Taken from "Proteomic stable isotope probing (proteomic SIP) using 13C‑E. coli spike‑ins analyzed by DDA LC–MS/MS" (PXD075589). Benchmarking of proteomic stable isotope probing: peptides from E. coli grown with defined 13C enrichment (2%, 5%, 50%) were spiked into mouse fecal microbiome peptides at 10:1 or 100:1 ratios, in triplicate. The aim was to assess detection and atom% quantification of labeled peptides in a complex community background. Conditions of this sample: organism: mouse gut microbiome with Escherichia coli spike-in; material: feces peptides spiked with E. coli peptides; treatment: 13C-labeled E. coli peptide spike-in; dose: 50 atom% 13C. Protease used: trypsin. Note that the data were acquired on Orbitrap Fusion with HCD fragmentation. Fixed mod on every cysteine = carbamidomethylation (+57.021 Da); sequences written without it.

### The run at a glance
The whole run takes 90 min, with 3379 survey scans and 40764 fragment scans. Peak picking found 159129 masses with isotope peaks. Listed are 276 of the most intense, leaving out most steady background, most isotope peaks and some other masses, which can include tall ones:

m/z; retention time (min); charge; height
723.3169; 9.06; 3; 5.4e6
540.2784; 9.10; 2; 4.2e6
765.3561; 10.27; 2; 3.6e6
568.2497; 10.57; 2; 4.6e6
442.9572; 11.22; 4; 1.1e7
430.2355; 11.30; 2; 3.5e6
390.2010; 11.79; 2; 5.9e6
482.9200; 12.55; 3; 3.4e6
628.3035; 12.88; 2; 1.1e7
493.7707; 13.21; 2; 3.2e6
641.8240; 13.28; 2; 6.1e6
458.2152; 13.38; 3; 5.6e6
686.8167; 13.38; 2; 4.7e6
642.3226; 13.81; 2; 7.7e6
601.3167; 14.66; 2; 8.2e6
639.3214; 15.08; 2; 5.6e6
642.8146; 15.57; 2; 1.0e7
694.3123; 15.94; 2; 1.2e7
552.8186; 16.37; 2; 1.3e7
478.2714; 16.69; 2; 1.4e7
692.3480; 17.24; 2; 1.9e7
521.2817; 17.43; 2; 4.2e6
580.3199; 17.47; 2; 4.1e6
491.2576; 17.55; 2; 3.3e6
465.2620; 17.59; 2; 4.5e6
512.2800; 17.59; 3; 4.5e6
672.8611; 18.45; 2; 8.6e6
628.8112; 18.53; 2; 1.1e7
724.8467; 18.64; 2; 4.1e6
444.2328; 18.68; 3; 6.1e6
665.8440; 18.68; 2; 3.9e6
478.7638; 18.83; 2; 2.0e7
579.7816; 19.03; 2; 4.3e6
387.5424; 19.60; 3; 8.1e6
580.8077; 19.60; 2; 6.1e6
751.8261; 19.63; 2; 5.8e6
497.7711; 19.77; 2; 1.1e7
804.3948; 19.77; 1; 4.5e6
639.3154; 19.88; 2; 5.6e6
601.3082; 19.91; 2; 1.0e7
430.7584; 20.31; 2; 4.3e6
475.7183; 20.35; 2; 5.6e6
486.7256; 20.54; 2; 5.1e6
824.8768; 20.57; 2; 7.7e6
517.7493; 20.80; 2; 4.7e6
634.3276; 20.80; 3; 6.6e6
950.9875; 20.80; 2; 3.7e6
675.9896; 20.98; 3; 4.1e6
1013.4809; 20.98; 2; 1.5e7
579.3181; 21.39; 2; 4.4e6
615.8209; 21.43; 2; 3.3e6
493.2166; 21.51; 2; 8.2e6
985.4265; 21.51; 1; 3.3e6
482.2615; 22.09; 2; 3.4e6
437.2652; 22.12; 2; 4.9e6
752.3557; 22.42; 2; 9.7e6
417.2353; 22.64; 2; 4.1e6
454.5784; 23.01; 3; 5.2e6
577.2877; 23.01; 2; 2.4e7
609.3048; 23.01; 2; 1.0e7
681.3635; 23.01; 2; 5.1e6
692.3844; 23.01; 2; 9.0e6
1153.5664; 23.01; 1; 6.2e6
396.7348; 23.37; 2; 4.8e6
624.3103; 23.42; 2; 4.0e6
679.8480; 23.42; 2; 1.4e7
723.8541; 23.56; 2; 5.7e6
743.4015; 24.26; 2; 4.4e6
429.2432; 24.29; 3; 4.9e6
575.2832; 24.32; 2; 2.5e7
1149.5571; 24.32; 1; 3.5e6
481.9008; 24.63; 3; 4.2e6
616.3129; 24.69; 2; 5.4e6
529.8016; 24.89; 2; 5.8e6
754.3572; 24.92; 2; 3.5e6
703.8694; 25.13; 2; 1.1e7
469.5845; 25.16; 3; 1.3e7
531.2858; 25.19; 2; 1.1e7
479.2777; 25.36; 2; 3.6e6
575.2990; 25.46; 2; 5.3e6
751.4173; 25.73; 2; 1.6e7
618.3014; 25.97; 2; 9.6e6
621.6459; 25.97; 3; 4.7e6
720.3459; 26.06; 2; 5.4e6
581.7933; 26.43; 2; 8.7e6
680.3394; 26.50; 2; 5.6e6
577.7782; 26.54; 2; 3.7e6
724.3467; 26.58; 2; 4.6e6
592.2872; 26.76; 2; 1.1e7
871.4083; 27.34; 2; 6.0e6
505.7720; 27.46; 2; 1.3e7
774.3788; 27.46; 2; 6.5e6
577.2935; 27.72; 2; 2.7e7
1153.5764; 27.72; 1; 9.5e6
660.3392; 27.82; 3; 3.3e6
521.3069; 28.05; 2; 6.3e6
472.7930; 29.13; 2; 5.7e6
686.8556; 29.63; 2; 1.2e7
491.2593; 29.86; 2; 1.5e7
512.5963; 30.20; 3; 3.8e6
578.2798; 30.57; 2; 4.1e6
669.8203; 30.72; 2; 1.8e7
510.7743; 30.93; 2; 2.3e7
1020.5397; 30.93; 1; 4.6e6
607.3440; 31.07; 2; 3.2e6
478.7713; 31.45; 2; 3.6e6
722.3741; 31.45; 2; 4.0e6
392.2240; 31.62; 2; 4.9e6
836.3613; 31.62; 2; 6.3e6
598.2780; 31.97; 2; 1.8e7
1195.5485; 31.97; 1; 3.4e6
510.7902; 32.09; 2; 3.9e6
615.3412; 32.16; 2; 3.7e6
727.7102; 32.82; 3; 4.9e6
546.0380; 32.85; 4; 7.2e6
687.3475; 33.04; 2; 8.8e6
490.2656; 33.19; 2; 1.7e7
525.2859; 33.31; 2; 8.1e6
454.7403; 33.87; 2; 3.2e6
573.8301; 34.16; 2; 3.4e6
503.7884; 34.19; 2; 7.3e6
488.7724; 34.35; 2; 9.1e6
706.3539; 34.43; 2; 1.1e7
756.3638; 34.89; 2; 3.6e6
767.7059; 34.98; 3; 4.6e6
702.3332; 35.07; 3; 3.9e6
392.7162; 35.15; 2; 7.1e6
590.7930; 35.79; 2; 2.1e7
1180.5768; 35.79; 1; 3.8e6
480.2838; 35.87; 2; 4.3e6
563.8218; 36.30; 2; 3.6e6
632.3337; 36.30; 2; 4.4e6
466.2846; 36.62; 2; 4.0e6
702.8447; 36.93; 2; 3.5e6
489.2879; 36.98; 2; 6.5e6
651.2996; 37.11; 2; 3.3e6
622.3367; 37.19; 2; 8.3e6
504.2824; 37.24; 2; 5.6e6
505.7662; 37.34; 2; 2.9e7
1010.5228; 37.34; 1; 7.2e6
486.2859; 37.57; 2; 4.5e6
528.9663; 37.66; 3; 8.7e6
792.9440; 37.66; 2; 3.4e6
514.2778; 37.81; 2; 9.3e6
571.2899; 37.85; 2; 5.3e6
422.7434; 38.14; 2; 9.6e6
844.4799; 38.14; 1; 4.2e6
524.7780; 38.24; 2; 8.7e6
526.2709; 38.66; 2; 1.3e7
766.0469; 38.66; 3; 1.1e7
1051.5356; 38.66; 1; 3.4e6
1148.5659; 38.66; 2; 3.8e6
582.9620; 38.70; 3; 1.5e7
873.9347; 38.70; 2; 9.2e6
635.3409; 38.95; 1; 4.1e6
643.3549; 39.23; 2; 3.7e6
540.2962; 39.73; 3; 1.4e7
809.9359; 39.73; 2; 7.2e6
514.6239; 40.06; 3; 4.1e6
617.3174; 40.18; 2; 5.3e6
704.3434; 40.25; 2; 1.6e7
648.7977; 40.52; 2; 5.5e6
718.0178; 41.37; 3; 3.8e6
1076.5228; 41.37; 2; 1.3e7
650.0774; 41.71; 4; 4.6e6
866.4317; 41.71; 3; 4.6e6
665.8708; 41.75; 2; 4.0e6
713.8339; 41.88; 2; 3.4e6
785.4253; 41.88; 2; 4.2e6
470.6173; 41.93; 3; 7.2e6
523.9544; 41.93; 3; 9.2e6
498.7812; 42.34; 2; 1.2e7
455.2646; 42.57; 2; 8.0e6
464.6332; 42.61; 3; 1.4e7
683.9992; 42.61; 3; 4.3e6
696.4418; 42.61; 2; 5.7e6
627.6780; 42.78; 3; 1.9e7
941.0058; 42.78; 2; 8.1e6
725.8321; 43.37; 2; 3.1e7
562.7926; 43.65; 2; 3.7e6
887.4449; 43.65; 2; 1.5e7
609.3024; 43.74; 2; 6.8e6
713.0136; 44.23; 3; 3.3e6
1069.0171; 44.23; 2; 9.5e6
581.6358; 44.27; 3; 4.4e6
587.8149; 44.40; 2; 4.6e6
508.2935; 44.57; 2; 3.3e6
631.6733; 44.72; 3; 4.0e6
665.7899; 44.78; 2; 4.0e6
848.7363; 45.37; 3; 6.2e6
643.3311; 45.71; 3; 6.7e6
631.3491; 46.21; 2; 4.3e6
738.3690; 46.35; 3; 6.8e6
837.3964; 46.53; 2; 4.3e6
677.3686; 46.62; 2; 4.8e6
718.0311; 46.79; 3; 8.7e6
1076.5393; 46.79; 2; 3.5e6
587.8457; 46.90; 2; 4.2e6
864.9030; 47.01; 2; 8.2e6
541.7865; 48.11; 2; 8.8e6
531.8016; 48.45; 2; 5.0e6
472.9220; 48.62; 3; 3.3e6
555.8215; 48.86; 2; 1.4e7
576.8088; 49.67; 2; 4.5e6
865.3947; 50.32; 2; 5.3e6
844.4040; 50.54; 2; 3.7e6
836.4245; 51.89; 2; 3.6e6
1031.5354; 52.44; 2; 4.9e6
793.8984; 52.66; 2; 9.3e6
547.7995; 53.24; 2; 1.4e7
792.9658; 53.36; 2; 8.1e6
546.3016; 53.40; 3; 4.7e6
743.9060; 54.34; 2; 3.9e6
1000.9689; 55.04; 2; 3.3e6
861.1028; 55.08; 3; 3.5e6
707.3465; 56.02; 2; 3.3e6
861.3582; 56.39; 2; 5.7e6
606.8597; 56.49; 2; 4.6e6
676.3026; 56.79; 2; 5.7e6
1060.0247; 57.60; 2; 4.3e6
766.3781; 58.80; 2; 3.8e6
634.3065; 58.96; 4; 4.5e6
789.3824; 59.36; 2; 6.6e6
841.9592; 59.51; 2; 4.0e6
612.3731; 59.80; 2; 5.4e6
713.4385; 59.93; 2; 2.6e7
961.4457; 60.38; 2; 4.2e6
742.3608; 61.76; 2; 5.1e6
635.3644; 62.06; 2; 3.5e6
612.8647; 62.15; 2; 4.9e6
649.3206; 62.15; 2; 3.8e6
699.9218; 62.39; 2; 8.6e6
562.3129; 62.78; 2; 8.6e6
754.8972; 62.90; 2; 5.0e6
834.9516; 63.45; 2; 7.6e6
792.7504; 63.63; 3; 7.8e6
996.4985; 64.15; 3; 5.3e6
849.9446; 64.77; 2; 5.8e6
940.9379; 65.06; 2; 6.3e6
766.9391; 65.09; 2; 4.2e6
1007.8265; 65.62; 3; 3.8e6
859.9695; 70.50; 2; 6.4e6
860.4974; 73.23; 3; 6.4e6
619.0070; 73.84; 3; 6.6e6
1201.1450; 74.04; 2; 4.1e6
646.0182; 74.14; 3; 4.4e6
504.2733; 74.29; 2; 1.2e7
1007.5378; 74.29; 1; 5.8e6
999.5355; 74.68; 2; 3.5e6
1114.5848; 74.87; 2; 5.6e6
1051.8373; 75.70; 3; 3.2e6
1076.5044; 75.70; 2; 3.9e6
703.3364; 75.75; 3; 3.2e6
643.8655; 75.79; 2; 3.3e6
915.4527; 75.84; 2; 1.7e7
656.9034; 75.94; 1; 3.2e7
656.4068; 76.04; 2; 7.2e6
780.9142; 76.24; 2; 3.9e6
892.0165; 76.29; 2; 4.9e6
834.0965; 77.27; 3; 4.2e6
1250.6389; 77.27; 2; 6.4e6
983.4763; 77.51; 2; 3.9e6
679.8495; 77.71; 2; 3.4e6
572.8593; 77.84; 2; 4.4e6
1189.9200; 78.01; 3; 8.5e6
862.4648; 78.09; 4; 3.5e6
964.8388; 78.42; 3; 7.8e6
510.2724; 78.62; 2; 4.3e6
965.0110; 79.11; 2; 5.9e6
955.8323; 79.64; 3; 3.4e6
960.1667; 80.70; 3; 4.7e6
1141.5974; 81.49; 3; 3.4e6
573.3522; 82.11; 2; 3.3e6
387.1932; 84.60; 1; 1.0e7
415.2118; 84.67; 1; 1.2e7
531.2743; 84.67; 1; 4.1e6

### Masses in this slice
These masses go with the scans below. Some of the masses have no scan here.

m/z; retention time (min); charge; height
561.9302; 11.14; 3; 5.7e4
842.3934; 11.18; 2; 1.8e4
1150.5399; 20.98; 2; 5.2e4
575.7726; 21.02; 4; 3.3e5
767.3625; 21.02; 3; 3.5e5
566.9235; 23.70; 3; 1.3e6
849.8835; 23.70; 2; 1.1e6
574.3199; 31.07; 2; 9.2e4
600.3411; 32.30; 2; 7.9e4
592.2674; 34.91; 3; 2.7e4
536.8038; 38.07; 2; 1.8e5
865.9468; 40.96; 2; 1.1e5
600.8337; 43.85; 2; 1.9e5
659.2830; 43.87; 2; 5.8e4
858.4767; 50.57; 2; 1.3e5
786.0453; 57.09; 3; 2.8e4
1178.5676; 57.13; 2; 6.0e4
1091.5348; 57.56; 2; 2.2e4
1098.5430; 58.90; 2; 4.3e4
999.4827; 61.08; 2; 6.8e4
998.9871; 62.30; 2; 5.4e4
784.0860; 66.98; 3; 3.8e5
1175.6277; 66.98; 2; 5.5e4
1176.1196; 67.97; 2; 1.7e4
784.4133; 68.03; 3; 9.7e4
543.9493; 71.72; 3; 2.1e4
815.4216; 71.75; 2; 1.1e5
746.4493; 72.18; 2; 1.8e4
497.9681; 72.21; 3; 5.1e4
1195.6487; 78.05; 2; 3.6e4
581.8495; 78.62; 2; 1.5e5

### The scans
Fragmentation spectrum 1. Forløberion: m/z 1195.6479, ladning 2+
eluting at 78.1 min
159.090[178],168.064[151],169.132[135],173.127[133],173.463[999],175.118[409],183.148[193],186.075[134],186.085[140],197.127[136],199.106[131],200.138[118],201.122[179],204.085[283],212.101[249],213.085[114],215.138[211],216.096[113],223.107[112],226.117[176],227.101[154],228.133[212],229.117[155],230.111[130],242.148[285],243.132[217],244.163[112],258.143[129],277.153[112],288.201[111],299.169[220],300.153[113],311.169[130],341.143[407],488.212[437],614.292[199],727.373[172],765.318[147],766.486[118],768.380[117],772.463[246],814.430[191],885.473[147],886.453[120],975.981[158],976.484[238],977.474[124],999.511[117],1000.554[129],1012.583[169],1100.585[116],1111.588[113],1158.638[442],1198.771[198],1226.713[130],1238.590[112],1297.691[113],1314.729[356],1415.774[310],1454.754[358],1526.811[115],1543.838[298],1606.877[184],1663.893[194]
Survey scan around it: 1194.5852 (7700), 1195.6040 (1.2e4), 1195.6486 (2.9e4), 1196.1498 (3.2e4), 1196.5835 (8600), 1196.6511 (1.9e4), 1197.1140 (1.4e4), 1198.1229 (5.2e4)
Proposed peptide: LGGWEAIGPVLQGLNAPINDLSR (90%)
Marked peaks: 159.090 imm. W; 175.118 y(1)+; 200.138 a(3)+; 228.133 b(3)+; 614.292 b(6)+; 727.373 b(7)+; 814.430 y(7)+; 885.473 y(8)+; 999.511 y(9)+; 1297.691 y(12)+; 1606.877 y(15)+; 1663.893 y(16)+

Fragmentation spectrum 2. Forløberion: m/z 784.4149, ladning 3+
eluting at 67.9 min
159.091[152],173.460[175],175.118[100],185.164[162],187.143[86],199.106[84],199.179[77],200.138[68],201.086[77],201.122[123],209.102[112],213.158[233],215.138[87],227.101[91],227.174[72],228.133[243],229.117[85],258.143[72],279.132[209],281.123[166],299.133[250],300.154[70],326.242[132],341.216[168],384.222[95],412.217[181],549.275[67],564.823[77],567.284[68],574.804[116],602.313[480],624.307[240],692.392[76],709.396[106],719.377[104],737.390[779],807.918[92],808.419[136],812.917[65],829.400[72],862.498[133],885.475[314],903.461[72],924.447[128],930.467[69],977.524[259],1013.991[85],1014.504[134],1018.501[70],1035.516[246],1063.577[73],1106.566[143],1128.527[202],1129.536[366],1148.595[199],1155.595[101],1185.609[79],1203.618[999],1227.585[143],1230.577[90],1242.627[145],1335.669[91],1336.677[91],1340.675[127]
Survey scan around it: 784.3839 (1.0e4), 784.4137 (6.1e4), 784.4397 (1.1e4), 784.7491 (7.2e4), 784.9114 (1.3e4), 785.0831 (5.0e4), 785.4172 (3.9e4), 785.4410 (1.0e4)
Proposed peptide: AHASTVGIPSNLPEN[+0.9840]GLGFLVEK (90%)
Marked peaks: 185.164 internal-LV-CO; 199.106 internal-PE-CO; 200.138 internal-NL-CO; 201.122 internal-TV; 209.102 b(2)+; 213.158 internal-LV; 227.101 internal-PE; 228.133 internal-NL; 229.117 internal-VE; 258.143 y(2)-H2O+; 281.123 internal-PSN-H2O; 299.133 internal-PSN; 412.217 internal-IPSN; 549.275 b(6)-H2O+; 567.284 b(6)+; 574.804 b(12)++; 602.313 y(11)++; 624.307 b(7)+; 692.392 y(6)+; 709.396 a(8)+; 719.377 b(8)-H2O+; 737.390 b(8)+; 807.918 y(15)++; 808.419 y(15)++ iso1; 862.498 y(8)+; 903.461 b(10)-H2O+; 977.524 y(9)+; 1035.516 b(11)+; 1106.566 y(10)+; 1148.595 b(12)+; 1185.609 y(11)-H2O+; 1203.618 y(11)+

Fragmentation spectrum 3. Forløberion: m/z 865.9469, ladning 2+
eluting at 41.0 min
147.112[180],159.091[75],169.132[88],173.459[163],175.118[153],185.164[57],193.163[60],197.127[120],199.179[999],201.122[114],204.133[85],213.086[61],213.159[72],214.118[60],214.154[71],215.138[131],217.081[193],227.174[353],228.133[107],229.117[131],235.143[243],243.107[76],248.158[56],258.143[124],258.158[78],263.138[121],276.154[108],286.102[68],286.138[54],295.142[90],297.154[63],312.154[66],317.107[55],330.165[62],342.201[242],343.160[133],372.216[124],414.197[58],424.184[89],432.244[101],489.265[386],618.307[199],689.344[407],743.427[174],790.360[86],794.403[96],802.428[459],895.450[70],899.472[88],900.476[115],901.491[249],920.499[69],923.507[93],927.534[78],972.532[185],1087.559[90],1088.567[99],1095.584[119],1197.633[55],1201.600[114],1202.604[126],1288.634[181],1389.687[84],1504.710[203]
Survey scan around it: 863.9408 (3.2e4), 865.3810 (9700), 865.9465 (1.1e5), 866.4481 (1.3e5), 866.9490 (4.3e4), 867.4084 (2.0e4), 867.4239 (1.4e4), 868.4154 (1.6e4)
Proposed peptide: LIDTADNSVLAEGGVEK (99%)
Marked peaks: 147.112 y(1)+; 185.164 internal-VL-CO; 199.179 a(2)+; 201.122 internal-ID-CO; 213.159 internal-VL; 214.118 internal-GGV; 217.081 internal-DT; 227.174 b(2)+; 229.117 internal-ID; 258.143 y(2)-H2O+; 276.154 y(2)+; 286.138 internal-GVE; 312.154 internal-IDT-H2O; 317.107 internal-DNS; 330.165 internal-IDT; 342.201 b(3)+; 343.160 internal-EGGV; 432.244 y(4)+; 489.265 y(5)+; 618.307 y(6)+; 689.344 y(7)+; 802.428 y(8)+; 901.491 y(9)+; 1288.634 y(13)+; 1389.687 y(14)+; 1504.710 y(15)+

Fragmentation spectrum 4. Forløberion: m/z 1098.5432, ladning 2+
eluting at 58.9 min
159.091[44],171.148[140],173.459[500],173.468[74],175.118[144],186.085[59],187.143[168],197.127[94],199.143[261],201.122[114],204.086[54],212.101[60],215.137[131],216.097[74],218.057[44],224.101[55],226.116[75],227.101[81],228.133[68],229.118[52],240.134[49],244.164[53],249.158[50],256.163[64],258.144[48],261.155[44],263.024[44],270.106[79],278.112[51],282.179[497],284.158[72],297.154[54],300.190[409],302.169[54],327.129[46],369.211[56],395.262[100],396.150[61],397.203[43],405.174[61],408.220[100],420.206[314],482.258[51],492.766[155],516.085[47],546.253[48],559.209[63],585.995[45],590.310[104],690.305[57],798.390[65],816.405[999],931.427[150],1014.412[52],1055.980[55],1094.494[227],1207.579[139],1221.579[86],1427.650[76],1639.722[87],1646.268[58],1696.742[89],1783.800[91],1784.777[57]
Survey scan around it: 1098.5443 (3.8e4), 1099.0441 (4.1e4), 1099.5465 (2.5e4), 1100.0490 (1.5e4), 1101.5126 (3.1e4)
Proposed peptide: not identified

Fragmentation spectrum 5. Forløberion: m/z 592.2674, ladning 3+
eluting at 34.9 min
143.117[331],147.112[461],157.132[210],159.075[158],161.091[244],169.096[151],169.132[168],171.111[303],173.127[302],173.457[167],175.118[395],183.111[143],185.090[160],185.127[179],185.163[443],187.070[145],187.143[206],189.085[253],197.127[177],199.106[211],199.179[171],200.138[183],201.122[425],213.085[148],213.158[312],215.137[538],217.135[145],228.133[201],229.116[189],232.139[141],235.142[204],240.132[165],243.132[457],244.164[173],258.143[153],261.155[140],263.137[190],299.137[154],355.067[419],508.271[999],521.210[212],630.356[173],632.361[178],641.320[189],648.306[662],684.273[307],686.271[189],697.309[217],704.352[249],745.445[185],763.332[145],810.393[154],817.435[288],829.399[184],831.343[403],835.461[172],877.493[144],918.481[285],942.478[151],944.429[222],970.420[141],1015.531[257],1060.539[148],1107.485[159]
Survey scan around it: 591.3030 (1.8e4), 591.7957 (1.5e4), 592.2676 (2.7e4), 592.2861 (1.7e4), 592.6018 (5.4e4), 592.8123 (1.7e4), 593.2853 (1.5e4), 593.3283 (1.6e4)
Proposed peptide: TSVNEHYIFYCEGR (99%)
Marked peaks: 161.091 a(2)+; 175.118 y(1)+; 189.085 b(2)+; 232.139 y(2)+; 521.210 y(4)+; 684.273 y(5)+; 831.343 y(6)+; 1107.485 y(8)+

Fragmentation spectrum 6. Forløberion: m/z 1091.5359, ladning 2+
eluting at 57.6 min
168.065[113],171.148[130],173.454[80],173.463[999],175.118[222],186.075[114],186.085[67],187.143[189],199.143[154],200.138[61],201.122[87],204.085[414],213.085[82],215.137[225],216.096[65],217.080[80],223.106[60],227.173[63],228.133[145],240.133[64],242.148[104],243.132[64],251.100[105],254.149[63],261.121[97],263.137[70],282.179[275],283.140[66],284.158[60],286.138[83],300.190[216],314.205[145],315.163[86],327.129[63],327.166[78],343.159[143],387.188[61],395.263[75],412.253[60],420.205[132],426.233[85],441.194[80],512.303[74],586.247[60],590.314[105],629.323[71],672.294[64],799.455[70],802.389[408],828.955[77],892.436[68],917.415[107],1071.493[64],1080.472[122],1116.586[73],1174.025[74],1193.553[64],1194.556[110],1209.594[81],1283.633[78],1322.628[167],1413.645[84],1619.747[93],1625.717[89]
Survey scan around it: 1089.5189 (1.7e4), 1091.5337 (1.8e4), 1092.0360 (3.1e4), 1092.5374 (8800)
Proposed peptide: VVTISGPDGYIYDPDGISGEK (99%)
Marked peaks: 171.148 a(2)+; 199.143 b(2)+; 282.179 b(3)-H2O+; 286.138 internal-DGI; 300.190 b(3)+; 314.205 internal-VTI; 315.163 y(3)-H2O+; 327.129 internal-GPDG; 395.263 b(4)-H2O+; 420.205 y(4)+; 590.314 y(6)+; 802.389 y(8)+; 917.415 y(9)+; 1080.472 y(10)+; 1193.553 y(11)+; 1413.645 y(13)+; 1625.717 y(15)+

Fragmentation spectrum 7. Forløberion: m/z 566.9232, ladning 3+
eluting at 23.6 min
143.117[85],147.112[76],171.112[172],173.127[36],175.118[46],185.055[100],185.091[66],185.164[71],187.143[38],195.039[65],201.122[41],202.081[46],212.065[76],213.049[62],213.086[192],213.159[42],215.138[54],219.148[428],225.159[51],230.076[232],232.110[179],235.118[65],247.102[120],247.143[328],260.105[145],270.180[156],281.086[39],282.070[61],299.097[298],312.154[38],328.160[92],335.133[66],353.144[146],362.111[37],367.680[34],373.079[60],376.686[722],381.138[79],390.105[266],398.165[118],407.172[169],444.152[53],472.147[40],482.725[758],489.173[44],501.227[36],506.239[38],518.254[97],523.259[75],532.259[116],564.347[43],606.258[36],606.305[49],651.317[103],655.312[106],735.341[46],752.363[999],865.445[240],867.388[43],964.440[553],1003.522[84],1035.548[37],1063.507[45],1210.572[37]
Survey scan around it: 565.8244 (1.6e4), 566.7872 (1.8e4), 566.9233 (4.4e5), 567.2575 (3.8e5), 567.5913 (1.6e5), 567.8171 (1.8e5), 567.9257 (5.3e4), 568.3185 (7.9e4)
Proposed peptide: DNCVFVPDPHQNEK (99%)
Marked peaks: 147.112 y(1)+; 185.091 internal-PD-CO; 202.081 a(2)+; 212.065 b(2)-H2O+; 213.049 b(2)-NH3+; 213.086 internal-PD; 219.148 internal-VF-CO; 230.076 b(2)+; 232.110 internal-CV-CO; 235.118 internal-PH; 247.143 internal-VF; 260.105 internal-CV; 312.154 internal-VPD; 328.160 y(5)++; 362.111 a(3)+; 367.680 y(6)-H2O++; 373.079 b(3)-NH3+; 376.686 y(6)++; 390.105 b(3)+; 407.172 internal-CVF; 472.147 b(4)-NH3+; 482.725 y(8)++; 489.173 b(4)+; 501.227 y(4)-NH3+; 506.239 internal-CVFV; 518.254 y(4)+; 523.259 y(9)-H2O++; 532.259 y(9)++; 606.258 internal-PHQNE; 655.312 y(5)+; 735.341 y(12)++; 752.363 y(6)+; 867.388 y(7)+; 964.440 y(8)+; 1063.507 y(9)+; 1210.572 y(10)+

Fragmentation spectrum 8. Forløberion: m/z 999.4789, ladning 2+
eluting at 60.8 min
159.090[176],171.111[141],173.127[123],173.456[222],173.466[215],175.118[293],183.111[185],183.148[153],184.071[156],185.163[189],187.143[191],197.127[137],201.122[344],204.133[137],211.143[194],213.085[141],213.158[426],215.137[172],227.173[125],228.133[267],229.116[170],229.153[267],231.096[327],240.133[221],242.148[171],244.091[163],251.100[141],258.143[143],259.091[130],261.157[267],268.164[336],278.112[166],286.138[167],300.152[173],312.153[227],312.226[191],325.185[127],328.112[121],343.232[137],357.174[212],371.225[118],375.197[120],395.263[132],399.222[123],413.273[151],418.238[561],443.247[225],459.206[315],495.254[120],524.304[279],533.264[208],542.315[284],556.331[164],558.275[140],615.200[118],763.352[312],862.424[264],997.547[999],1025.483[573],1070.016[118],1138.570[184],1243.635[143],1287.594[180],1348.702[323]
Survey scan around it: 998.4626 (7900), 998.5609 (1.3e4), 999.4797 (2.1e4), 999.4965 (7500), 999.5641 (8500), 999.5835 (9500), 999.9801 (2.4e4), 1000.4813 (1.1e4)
Proposed peptide: EEYNNPLIYVTEN[+0.9840]GVSR (99%)
Marked peaks: 175.118 y(1)+; 231.096 a(2)+; 259.091 b(2)+; 325.185 internal-NPL; 418.238 y(4)+; 533.264 y(5)+; 763.352 y(7)+; 862.424 y(8)+; 1025.483 y(9)+; 1138.570 y(10)+; 1348.702 y(12)+

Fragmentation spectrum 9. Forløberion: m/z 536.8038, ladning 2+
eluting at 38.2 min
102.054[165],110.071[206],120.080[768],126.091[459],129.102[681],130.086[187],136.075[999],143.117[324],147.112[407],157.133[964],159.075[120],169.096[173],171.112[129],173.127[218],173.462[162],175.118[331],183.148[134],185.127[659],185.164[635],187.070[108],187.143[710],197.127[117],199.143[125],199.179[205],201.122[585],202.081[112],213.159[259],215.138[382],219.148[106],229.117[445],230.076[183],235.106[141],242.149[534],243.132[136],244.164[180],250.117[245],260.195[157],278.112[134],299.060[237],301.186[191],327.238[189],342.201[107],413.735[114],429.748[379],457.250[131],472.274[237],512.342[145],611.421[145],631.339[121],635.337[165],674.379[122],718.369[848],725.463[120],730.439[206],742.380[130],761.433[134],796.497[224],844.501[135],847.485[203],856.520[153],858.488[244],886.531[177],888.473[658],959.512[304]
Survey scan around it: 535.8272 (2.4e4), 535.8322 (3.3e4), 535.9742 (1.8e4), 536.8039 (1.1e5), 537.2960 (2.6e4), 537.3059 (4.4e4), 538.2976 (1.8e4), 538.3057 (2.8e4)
Proposed peptide: LAGISEDVIR (99%)
Marked peaks: 102.054 imm. E; 157.133 a(2)+; 175.118 y(1)+; 185.127 b(2)+; 242.149 b(3)+; 631.339 y(5)+; 718.369 y(6)+; 888.473 y(8)+; 959.512 y(9)+

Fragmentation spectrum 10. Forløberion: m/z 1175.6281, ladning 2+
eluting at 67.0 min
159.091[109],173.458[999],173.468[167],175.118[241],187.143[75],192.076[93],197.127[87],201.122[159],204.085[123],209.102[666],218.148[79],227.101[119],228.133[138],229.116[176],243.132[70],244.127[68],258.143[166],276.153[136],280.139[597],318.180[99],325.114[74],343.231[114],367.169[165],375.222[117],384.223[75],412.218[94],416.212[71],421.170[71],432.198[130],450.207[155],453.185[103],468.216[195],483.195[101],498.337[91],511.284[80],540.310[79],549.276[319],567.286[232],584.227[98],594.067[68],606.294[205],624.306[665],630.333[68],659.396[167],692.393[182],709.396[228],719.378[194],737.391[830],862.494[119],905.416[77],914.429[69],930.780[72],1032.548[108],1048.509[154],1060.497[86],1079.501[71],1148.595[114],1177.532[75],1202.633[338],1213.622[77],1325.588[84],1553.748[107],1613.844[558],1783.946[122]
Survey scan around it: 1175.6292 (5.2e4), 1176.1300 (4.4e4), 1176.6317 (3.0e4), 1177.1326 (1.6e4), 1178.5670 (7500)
Compared with scan 2, this peptide measures about 0.98 Da lighter. Recurring here: scan 2's b(2)+, b(6)+, b(7)+, b(8)+, b(12)+, y(6)+ and y(8)+. Moved by the same mass: scan 2's y(11)+ to 1202.633.
Proposed peptide: AHASTVGIPSNLPENGLGFLVEK (99%)
Marked peaks: 201.122 internal-TV; 209.102 b(2)+; 227.101 internal-PE; 228.133 internal-NL; 229.116 internal-VE; 258.143 y(2)-H2O+; 276.153 y(2)+; 280.139 b(3)+; 318.180 internal-LGF; 367.169 b(4)+; 375.222 y(3)+; 412.218 internal-IPSN; 450.207 b(5)-H2O+; 468.216 b(5)+; 549.276 b(6)-H2O+; 567.286 b(6)+; 606.294 b(7)-H2O+; 624.306 b(7)+; 692.393 y(6)+; 709.396 a(8)+; 719.378 b(8)-H2O+; 737.391 b(8)+; 862.494 y(8)+; 1148.595 b(12)+; 1202.633 y(11)+; 1613.844 y(15)+; 1783.946 y(17)+

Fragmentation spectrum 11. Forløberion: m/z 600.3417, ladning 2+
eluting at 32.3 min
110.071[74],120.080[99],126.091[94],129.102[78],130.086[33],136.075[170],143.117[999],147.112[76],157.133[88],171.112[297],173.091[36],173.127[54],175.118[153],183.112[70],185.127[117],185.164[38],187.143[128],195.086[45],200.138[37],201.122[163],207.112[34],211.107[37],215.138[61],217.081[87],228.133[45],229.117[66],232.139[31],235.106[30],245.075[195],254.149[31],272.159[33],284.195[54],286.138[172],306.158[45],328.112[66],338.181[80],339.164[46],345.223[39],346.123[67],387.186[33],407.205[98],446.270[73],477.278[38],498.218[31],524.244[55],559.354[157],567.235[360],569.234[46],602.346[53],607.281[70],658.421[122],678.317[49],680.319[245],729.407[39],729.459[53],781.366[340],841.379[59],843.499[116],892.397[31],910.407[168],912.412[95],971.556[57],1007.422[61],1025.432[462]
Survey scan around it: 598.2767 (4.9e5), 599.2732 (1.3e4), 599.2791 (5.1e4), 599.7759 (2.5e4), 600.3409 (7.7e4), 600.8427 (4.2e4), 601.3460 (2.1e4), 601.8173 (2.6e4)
Proposed peptide: EVQNAVLTGIR (99%)
Marked peaks: 175.118 y(1)+; 201.122 a(2)+; 211.107 b(2)-H2O+; 229.117 b(2)+; 339.164 b(3)-H2O+; 345.223 y(3)+; 446.270 y(4)+; 477.278 y(9)-H2O++; 524.244 b(5)-H2O+; 559.354 y(5)+; 658.421 y(6)+; 729.459 y(7)+; 843.499 y(8)+; 971.556 y(9)+

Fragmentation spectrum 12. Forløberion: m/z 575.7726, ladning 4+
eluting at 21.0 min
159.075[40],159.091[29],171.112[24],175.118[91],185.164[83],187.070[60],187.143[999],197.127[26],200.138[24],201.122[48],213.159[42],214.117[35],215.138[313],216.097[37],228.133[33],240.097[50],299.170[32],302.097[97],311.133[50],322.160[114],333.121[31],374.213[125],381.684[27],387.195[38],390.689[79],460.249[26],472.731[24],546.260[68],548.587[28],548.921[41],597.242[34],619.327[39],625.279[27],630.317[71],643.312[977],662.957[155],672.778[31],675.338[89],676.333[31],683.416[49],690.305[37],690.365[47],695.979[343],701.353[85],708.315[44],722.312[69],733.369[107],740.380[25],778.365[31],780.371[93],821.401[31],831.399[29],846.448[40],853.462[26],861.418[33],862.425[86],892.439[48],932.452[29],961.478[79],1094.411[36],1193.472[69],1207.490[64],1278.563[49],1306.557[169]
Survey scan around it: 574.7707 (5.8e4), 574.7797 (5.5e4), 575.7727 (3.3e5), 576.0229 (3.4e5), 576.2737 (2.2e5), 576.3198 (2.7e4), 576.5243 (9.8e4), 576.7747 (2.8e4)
Proposed peptide: TLVNNDDRDSYNLHPGDAQR (90%)
Marked peaks: 159.075 internal-DA-CO; 175.118 y(1)+; 185.164 internal-LV-CO; 187.070 internal-DA; 187.143 a(2)+; 197.127 b(2)-H2O+; 200.138 internal-NL-CO; 213.159 internal-LV; 214.117 internal-VN; 215.138 b(2)+; 228.133 internal-NL; 322.160 y(6)++; 374.213 y(3)+; 381.684 y(7)-H2O++; 390.689 y(7)++; 546.260 y(5)+; 548.587 y(14)+++; 548.921 y(14)+++ iso1; 643.312 y(6)+; 662.957 y(17)+++; 695.979 y(18)+++; 780.371 y(7)+

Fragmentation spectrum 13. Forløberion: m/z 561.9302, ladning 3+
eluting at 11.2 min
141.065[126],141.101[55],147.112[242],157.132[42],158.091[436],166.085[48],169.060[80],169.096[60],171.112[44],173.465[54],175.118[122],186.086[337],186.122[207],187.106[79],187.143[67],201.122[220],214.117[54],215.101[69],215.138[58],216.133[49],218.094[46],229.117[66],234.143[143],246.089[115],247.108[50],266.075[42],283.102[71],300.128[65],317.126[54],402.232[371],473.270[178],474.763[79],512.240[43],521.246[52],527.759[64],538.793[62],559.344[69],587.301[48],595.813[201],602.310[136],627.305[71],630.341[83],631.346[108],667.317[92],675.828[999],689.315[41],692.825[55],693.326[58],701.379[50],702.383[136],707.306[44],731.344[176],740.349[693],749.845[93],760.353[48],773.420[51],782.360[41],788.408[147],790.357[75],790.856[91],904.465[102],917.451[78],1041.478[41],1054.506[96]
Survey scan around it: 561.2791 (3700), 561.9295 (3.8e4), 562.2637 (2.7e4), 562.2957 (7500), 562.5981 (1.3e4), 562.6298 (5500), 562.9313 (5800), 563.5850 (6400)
Proposed peptide: NANMAQHESVEAPASK (99%)
Marked peaks: 147.112 y(1)+; 158.091 a(2)+; 169.060 b(2)-NH3+; 186.086 b(2)+; 216.133 y(2)-H2O+; 234.143 y(2)+; 283.102 b(3)-NH3+; 300.128 b(3)+; 317.126 internal-ANM; 402.232 y(4)+; 473.270 y(5)+; 527.759 y(10)++; 602.310 y(6)+; 627.305 y(12)++; 692.825 y(13)++; 693.326 y(13)++ iso1; 701.379 y(7)+; 749.845 y(14)++; 788.408 y(8)+; 917.451 y(9)+; 1054.506 y(10)+

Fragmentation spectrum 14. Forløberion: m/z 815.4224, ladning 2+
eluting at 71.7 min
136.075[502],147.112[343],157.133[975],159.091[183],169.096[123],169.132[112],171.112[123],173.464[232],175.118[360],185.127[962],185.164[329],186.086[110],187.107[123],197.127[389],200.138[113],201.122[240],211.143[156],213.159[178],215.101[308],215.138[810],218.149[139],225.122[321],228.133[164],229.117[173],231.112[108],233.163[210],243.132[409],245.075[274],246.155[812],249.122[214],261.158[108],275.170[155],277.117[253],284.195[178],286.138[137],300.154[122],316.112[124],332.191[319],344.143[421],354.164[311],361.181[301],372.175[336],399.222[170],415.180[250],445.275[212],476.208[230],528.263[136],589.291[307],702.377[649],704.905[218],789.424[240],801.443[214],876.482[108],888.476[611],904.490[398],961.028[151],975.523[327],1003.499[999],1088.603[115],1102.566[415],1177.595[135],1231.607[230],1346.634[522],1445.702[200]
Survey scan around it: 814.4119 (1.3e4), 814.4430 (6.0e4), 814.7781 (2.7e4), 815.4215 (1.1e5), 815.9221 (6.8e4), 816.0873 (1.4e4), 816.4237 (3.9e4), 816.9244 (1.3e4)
Proposed peptide: AIVDEVDSVLIDDAR (99%)
Marked peaks: 157.133 a(2)+; 169.096 internal-SV-H2O; 175.118 y(1)+; 185.127 b(2)+; 185.164 internal-IV-CO; 187.107 internal-SV; 201.122 internal-EV-CO; 213.159 internal-IV; 215.101 internal-VD; 229.117 internal-EV; 245.075 internal-DE; 246.155 y(2)+; 284.195 b(3)+; 344.143 internal-VDE; 361.181 y(3)+; 399.222 b(4)+; 415.180 internal-IDDA; 476.208 y(4)+; 528.263 b(5)+; 589.291 y(5)+; 702.377 y(6)+; 801.443 y(7)+; 888.476 y(8)+; 1003.499 y(9)+; 1102.566 y(10)+; 1231.607 y(11)+; 1346.634 y(12)+; 1445.702 y(13)+

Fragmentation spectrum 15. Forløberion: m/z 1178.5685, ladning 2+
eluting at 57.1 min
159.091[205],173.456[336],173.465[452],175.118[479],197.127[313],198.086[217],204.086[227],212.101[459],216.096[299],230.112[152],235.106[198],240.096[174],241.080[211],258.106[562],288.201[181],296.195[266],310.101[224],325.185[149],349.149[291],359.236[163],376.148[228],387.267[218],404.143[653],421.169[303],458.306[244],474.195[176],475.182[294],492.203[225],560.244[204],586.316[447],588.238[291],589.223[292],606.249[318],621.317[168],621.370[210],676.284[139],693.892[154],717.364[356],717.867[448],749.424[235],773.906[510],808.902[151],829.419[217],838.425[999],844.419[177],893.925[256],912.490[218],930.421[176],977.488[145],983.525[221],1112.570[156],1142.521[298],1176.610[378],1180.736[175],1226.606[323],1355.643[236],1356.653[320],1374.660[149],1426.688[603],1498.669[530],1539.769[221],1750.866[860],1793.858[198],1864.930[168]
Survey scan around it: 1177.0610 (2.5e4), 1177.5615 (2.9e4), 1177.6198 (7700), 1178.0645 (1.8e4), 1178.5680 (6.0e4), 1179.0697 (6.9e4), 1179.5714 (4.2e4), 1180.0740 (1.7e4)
Proposed peptide: QEYANPNLAENEAYQYAVIR (99%)
Marked peaks: 175.118 y(1)+; 212.101 internal-NP; 230.112 a(2)+; 235.106 internal-YA; 240.096 b(2)-H2O+; 241.080 b(2)-NH3+; 258.106 b(2)+; 288.201 y(2)+; 325.185 internal-PNL; 349.149 internal-YAN; 387.267 y(3)+; 404.143 b(3)-NH3+; 421.169 b(3)+; 458.306 y(4)+; 474.195 b(4)-H2O+; 475.182 b(4)-NH3+; 492.203 b(4)+; 588.238 b(5)-H2O+; 589.223 b(5)-NH3+; 606.249 b(5)+; 621.370 y(5)+; 749.424 y(6)+; 912.490 y(7)+; 930.421 b(8)+; 983.525 y(8)+; 1112.570 y(9)+; 1226.606 y(10)+; 1355.643 y(11)+; 1356.653 y(11)+ iso1; 1426.688 y(12)+; 1539.769 y(13)+; 1750.866 y(15)+; 1864.930 y(16)+

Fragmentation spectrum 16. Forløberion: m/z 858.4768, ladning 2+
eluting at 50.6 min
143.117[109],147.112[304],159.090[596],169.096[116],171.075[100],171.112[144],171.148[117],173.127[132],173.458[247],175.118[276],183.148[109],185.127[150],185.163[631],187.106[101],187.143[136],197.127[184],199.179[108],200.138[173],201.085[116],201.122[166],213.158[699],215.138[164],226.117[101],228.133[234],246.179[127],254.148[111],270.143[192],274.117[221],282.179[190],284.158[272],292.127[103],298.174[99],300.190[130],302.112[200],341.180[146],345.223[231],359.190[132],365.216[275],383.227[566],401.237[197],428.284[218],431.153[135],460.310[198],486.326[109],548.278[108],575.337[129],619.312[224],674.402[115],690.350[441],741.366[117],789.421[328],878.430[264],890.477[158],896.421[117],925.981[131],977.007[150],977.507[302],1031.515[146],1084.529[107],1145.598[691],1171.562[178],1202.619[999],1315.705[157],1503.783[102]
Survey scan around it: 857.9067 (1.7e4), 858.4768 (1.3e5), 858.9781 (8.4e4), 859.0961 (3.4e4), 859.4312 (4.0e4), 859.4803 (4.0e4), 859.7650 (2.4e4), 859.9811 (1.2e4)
Proposed peptide: IVSTLGPASTDVDTIVK (99%)
Marked peaks: 143.117 internal-LG-CO; 147.112 y(1)+; 169.096 internal-PA; 171.112 internal-LG; 185.163 a(2)+; 187.106 internal-VS; 187.143 internal-TL-CO; 197.127 internal-TL-H2O; 213.158 b(2)+; 215.138 internal-TL; 226.117 internal-GPA; 246.179 y(2)+; 282.179 b(3)-H2O+; 300.190 b(3)+; 359.190 internal-STLG; 383.227 b(4)-H2O+; 401.237 b(4)+; 460.310 y(4)+; 575.337 y(5)+; 674.402 y(6)+; 890.477 y(8)+; 977.507 y(9)+; 1031.515 y(10)-NH3+; 1145.598 y(11)+; 1202.619 y(12)+; 1315.705 y(13)+; 1503.783 y(15)+

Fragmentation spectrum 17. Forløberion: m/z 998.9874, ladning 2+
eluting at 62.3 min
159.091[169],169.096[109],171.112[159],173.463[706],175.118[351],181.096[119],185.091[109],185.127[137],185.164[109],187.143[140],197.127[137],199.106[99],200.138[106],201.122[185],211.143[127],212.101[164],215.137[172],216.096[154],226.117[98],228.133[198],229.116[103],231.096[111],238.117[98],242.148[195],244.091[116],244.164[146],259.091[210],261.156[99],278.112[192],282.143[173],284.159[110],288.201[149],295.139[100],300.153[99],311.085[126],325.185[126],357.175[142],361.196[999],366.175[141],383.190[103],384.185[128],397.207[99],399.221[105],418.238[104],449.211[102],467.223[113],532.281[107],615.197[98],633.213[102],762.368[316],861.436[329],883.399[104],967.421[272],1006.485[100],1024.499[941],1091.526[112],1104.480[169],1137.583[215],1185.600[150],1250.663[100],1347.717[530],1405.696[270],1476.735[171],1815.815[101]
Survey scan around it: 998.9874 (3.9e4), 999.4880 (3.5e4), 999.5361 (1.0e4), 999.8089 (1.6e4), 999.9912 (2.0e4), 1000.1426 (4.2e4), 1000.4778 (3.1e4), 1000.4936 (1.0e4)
Against scan 8, this peptide measures about 0.98 Da lighter. Recurring here: scan 8's b(2)+, y(1)+ and y(4)+. Moved by the same mass: that scan's y(5)+ to 532.281, y(7)+ to 762.368, y(8)+ to 861.436, y(9)+ to 1024.499, y(10)+ to 1137.583.
Proposed peptide: EEYNNPLIYVTENGVSR (99%)
Marked peaks: 175.118 y(1)+; 231.096 a(2)+; 259.091 b(2)+; 325.185 internal-NPL; 418.238 y(4)+; 532.281 y(5)+; 633.213 b(5)-NH3+; 762.368 y(7)+; 861.436 y(8)+; 1006.485 y(9)-H2O+; 1024.499 y(9)+; 1137.583 y(10)+; 1250.663 y(11)+; 1347.717 y(12)+

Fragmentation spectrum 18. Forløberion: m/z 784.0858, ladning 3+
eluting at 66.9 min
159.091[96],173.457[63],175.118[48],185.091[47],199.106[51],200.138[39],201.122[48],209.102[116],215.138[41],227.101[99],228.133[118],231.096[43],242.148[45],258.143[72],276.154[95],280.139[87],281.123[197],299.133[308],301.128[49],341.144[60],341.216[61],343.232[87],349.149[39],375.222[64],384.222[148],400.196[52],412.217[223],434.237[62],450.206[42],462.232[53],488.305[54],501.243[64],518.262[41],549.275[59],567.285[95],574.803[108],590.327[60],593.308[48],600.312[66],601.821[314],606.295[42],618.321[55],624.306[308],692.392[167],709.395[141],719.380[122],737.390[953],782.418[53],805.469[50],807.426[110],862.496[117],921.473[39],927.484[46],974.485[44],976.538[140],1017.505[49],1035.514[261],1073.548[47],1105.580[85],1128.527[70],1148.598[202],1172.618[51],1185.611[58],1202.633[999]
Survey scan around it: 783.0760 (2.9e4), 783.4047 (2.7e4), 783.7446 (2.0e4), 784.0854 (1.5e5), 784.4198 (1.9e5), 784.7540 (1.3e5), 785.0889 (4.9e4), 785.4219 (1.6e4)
Same neutral mass as scan 10, at another charge and at about the same time. The peaks in common include scan 10's b(7)+, b(8)+, b(12)+, y(2)+, y(3)+, y(6)+, y(8)+ and y(11)+.
Proposed peptide: AHASTVGIPSNLPENGLGFLVEK (99%)
Marked peaks: 185.091 internal-PS; 199.106 internal-PE-CO; 200.138 internal-NL-CO; 201.122 internal-TV; 209.102 b(2)+; 227.101 internal-PE; 228.133 internal-NL; 258.143 y(2)-H2O+; 276.154 y(2)+; 280.139 b(3)+; 281.123 internal-PSN-H2O; 299.133 internal-PSN; 341.144 internal-PEN; 375.222 y(3)+; 412.217 internal-IPSN; 450.206 b(5)-H2O+; 488.305 y(4)+; 518.262 b(11)++; 549.275 b(6)-H2O+; 567.285 b(6)+; 574.803 b(12)++; 593.308 y(11)-NH3++; 601.821 y(11)++; 606.295 b(7)-H2O+; 624.306 b(7)+; 692.392 y(6)+; 709.395 a(8)+; 719.380 b(8)-H2O+; 737.390 b(8)+; 805.469 y(7)+; 807.426 y(15)++; 862.496 y(8)+; 921.473 b(10)+; 976.538 y(9)+; 1017.505 b(11)-H2O+; 1035.514 b(11)+; 1105.580 y(10)+; 1148.598 b(12)+; 1185.611 y(11)-NH3+; 1202.633 y(11)+

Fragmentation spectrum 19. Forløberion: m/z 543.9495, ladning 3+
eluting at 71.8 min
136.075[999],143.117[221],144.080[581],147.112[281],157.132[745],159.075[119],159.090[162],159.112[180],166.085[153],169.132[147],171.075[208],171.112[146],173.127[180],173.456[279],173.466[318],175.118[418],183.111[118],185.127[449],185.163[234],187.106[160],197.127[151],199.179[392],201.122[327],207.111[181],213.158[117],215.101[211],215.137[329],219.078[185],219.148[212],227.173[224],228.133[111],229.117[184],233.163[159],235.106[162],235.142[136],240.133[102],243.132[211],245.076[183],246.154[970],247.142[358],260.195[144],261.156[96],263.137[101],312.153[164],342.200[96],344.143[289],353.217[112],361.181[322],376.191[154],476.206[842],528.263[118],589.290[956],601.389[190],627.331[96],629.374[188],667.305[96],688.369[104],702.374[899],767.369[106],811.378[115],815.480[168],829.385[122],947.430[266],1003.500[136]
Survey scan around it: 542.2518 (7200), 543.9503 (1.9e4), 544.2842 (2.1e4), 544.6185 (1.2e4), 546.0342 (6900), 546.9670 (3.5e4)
Same neutral mass as scan 14, in a different charge state and at about the same time. The peaks in common include that scan's b(5)+, y(1)+, y(2)+, y(3)+, y(4)+, y(5)+, y(6)+ and y(9)+.
Proposed peptide: AIVDEVDSVLIDDAR (99%)
Marked peaks: 157.132 a(2)+; 175.118 y(1)+; 185.127 b(2)+; 246.154 y(2)+; 342.200 internal-LID; 344.143 internal-VDE; 361.181 y(3)+; 476.206 y(4)+; 528.263 b(5)+; 589.290 y(5)+; 627.331 b(6)+; 702.374 y(6)+; 811.378 b(8)-H2O+; 829.385 b(8)+; 1003.500 y(9)+

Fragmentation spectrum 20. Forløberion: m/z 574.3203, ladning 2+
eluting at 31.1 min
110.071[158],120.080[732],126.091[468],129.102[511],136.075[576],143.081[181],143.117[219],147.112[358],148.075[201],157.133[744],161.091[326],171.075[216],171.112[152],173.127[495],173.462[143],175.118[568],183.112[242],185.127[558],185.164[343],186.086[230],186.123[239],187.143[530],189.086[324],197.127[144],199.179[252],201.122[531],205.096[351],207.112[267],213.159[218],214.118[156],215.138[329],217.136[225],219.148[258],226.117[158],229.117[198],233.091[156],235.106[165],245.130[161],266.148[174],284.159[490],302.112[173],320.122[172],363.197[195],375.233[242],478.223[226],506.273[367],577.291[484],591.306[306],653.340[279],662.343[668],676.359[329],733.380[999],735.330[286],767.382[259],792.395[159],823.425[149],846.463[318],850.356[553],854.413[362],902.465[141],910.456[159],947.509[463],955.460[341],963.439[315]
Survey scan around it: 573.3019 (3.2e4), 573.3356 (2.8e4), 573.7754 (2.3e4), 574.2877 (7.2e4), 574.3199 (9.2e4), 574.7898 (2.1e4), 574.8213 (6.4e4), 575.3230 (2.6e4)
Proposed peptide: VTTLAALDSTR (99%)
Marked peaks: 173.127 a(2)+; 175.118 y(1)+; 183.112 b(2)-H2O+; 201.122 b(2)+; 284.159 b(3)-H2O+; 363.197 y(3)+; 478.223 y(4)+; 591.306 y(5)+; 662.343 y(6)+; 733.380 y(7)+; 846.463 y(8)+; 947.509 y(9)+

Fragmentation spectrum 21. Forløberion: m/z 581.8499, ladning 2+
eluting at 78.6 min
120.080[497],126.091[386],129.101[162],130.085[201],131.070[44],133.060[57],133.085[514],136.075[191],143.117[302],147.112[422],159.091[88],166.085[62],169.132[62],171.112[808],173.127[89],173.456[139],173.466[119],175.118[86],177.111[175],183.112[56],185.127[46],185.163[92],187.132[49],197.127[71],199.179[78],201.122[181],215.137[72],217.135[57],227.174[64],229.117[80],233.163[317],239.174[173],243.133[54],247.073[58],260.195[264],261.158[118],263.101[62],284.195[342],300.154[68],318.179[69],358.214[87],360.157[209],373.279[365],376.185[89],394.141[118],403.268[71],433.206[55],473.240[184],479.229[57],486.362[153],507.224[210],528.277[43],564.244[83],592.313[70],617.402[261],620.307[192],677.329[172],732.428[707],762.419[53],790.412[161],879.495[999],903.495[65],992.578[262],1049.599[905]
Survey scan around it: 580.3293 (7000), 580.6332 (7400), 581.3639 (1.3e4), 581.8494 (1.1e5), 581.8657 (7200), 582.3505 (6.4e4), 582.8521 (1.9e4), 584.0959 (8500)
Proposed peptide: IGLFDMILIK (50%); IGLFDMILLK (50%)
Marked peaks, taking the likeliest candidate: 120.080 imm. F; 129.101 y(1)-H2O+; 130.085 y(1)-NH3+; 143.117 a(2)+; 147.112 y(1)+; 171.112 b(2)+; 199.179 internal-IL-CO; 227.174 internal-IL; 233.163 internal-LF-CO; 247.073 internal-DM; 260.195 y(2)+; 261.158 internal-LF; 263.101 internal-FD; 284.195 b(3)+; 318.179 internal-GLF; 358.214 internal-MIL; 360.157 internal-DMI; 373.279 y(3)+; 376.185 internal-LFD; 394.141 internal-FDM; 433.206 internal-GLFD; 473.240 internal-DMIL; 486.362 y(4)+; 507.224 internal-LFDM; 528.277 b(5)-H2O+; 617.402 y(5)+; 677.329 b(6)+; 732.428 y(6)+; 762.419 a(7)+; 790.412 b(7)+; 879.495 y(7)+; 903.495 b(8)+; 992.578 y(8)+; 1049.599 y(9)+

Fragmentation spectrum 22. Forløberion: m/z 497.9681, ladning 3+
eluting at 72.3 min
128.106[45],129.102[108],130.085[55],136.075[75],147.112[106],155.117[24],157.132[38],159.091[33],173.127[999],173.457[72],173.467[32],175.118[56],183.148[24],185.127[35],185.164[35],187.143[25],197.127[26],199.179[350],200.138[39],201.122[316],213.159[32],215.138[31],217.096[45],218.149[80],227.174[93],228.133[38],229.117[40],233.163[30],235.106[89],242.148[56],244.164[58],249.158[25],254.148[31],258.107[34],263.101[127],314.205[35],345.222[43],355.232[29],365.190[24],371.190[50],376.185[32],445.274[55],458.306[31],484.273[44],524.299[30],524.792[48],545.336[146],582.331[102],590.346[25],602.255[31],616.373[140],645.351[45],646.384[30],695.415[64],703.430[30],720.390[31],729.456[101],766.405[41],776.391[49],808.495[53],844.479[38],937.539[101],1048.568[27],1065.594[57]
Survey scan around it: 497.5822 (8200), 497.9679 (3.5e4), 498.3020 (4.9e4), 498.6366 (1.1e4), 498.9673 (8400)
Proposed peptide: TVLIQELIHNIAK (99%)
Marked peaks: 129.102 y(1)-H2O+; 130.085 y(1)-NH3+; 147.112 y(1)+; 157.132 internal-IA-CO; 173.127 a(2)+; 185.127 internal-IA; 185.164 internal-VL-CO; 199.179 internal-LI-CO; 200.138 y(2)-H2O+; 201.122 b(2)+; 213.159 internal-VL; 218.149 y(2)+; 227.174 internal-LI; 228.133 internal-NI; 242.148 internal-IQ; 258.107 internal-QE; 314.205 b(3)+; 355.232 internal-LIQ; 365.190 internal-IHN; 371.190 internal-IQE; 445.274 y(4)+; 484.273 internal-LIQE; 524.299 y(9)-H2O++; 524.792 y(9)-NH3++; 582.331 y(5)+; 646.384 y(11)++; 695.415 y(6)+; 808.495 y(7)+; 937.539 y(8)+; 1048.568 y(9)-NH3+; 1065.594 y(9)+

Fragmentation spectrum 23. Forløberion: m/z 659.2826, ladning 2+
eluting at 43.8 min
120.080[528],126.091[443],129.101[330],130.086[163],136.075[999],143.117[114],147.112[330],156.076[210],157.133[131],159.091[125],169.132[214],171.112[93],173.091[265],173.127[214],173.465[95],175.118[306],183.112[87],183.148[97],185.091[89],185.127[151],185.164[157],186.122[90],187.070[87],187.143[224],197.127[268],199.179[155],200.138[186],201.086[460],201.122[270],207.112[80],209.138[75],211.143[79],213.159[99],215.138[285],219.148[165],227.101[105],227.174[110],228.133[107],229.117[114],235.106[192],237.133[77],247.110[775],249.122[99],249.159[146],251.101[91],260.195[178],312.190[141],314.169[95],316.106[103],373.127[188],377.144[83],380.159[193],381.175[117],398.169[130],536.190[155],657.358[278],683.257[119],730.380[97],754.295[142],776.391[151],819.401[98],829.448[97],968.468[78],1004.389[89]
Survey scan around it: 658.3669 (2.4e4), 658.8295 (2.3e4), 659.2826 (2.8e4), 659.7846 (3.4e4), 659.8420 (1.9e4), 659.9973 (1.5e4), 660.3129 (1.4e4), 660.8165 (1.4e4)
Proposed peptide: AELSYAFYGCH (99%)
Marked peaks: 120.080 imm. F; 136.075 imm. Y; 156.076 y(1)+; 173.091 a(2)+; 201.086 b(2)+; 314.169 b(3)+; 316.106 y(2)+; 373.127 y(3)+; 536.190 y(4)+; 683.257 y(5)+; 754.295 y(6)+; 1004.389 y(8)+

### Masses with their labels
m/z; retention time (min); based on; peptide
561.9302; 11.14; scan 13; NANMAQHESVEAPASK
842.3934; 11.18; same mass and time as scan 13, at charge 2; NANMAQHESVEAPASK
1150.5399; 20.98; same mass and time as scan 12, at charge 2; TLVNNDDRDSYNLHPGDAQR
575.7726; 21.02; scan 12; TLVNNDDRDSYNLHPGDAQR
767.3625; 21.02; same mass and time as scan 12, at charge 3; TLVNNDDRDSYNLHPGDAQR
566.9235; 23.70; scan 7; DNCVFVPDPHQNEK
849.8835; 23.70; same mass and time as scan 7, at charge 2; DNCVFVPDPHQNEK
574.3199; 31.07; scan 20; VTTLAALDSTR
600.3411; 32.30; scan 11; EVQNAVLTGIR
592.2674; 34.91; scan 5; TSVNEHYIFYCEGR
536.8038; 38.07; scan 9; LAGISEDVIR
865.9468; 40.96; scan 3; LIDTADNSVLAEGGVEK
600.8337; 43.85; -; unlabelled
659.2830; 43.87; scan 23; AELSYAFYGCH
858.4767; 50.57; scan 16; IVSTLGPASTDVDTIVK
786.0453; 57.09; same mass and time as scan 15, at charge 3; QEYANPNLAENEAYQYAVIR
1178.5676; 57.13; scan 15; QEYANPNLAENEAYQYAVIR
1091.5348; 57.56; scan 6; VVTISGPDGYIYDPDGISGEK
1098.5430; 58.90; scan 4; unlabelled
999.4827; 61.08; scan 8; EEYNNPLIYVTEN[+0.9840]GVSR
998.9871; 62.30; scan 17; EEYNNPLIYVTENGVSR
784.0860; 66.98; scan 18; AHASTVGIPSNLPENGLGFLVEK
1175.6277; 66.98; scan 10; AHASTVGIPSNLPENGLGFLVEK
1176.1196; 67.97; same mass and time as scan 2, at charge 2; AHASTVGIPSNLPEN[+0.9840]GLGFLVEK
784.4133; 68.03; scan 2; AHASTVGIPSNLPEN[+0.9840]GLGFLVEK
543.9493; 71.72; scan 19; AIVDEVDSVLIDDAR
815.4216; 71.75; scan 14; AIVDEVDSVLIDDAR
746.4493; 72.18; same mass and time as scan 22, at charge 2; TVLIQELIHNIAK
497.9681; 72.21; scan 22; TVLIQELIHNIAK
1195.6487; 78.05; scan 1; LGGWEAIGPVLQGLNAPINDLSR
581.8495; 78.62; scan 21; IGLFDMILIK (I or L uncertain)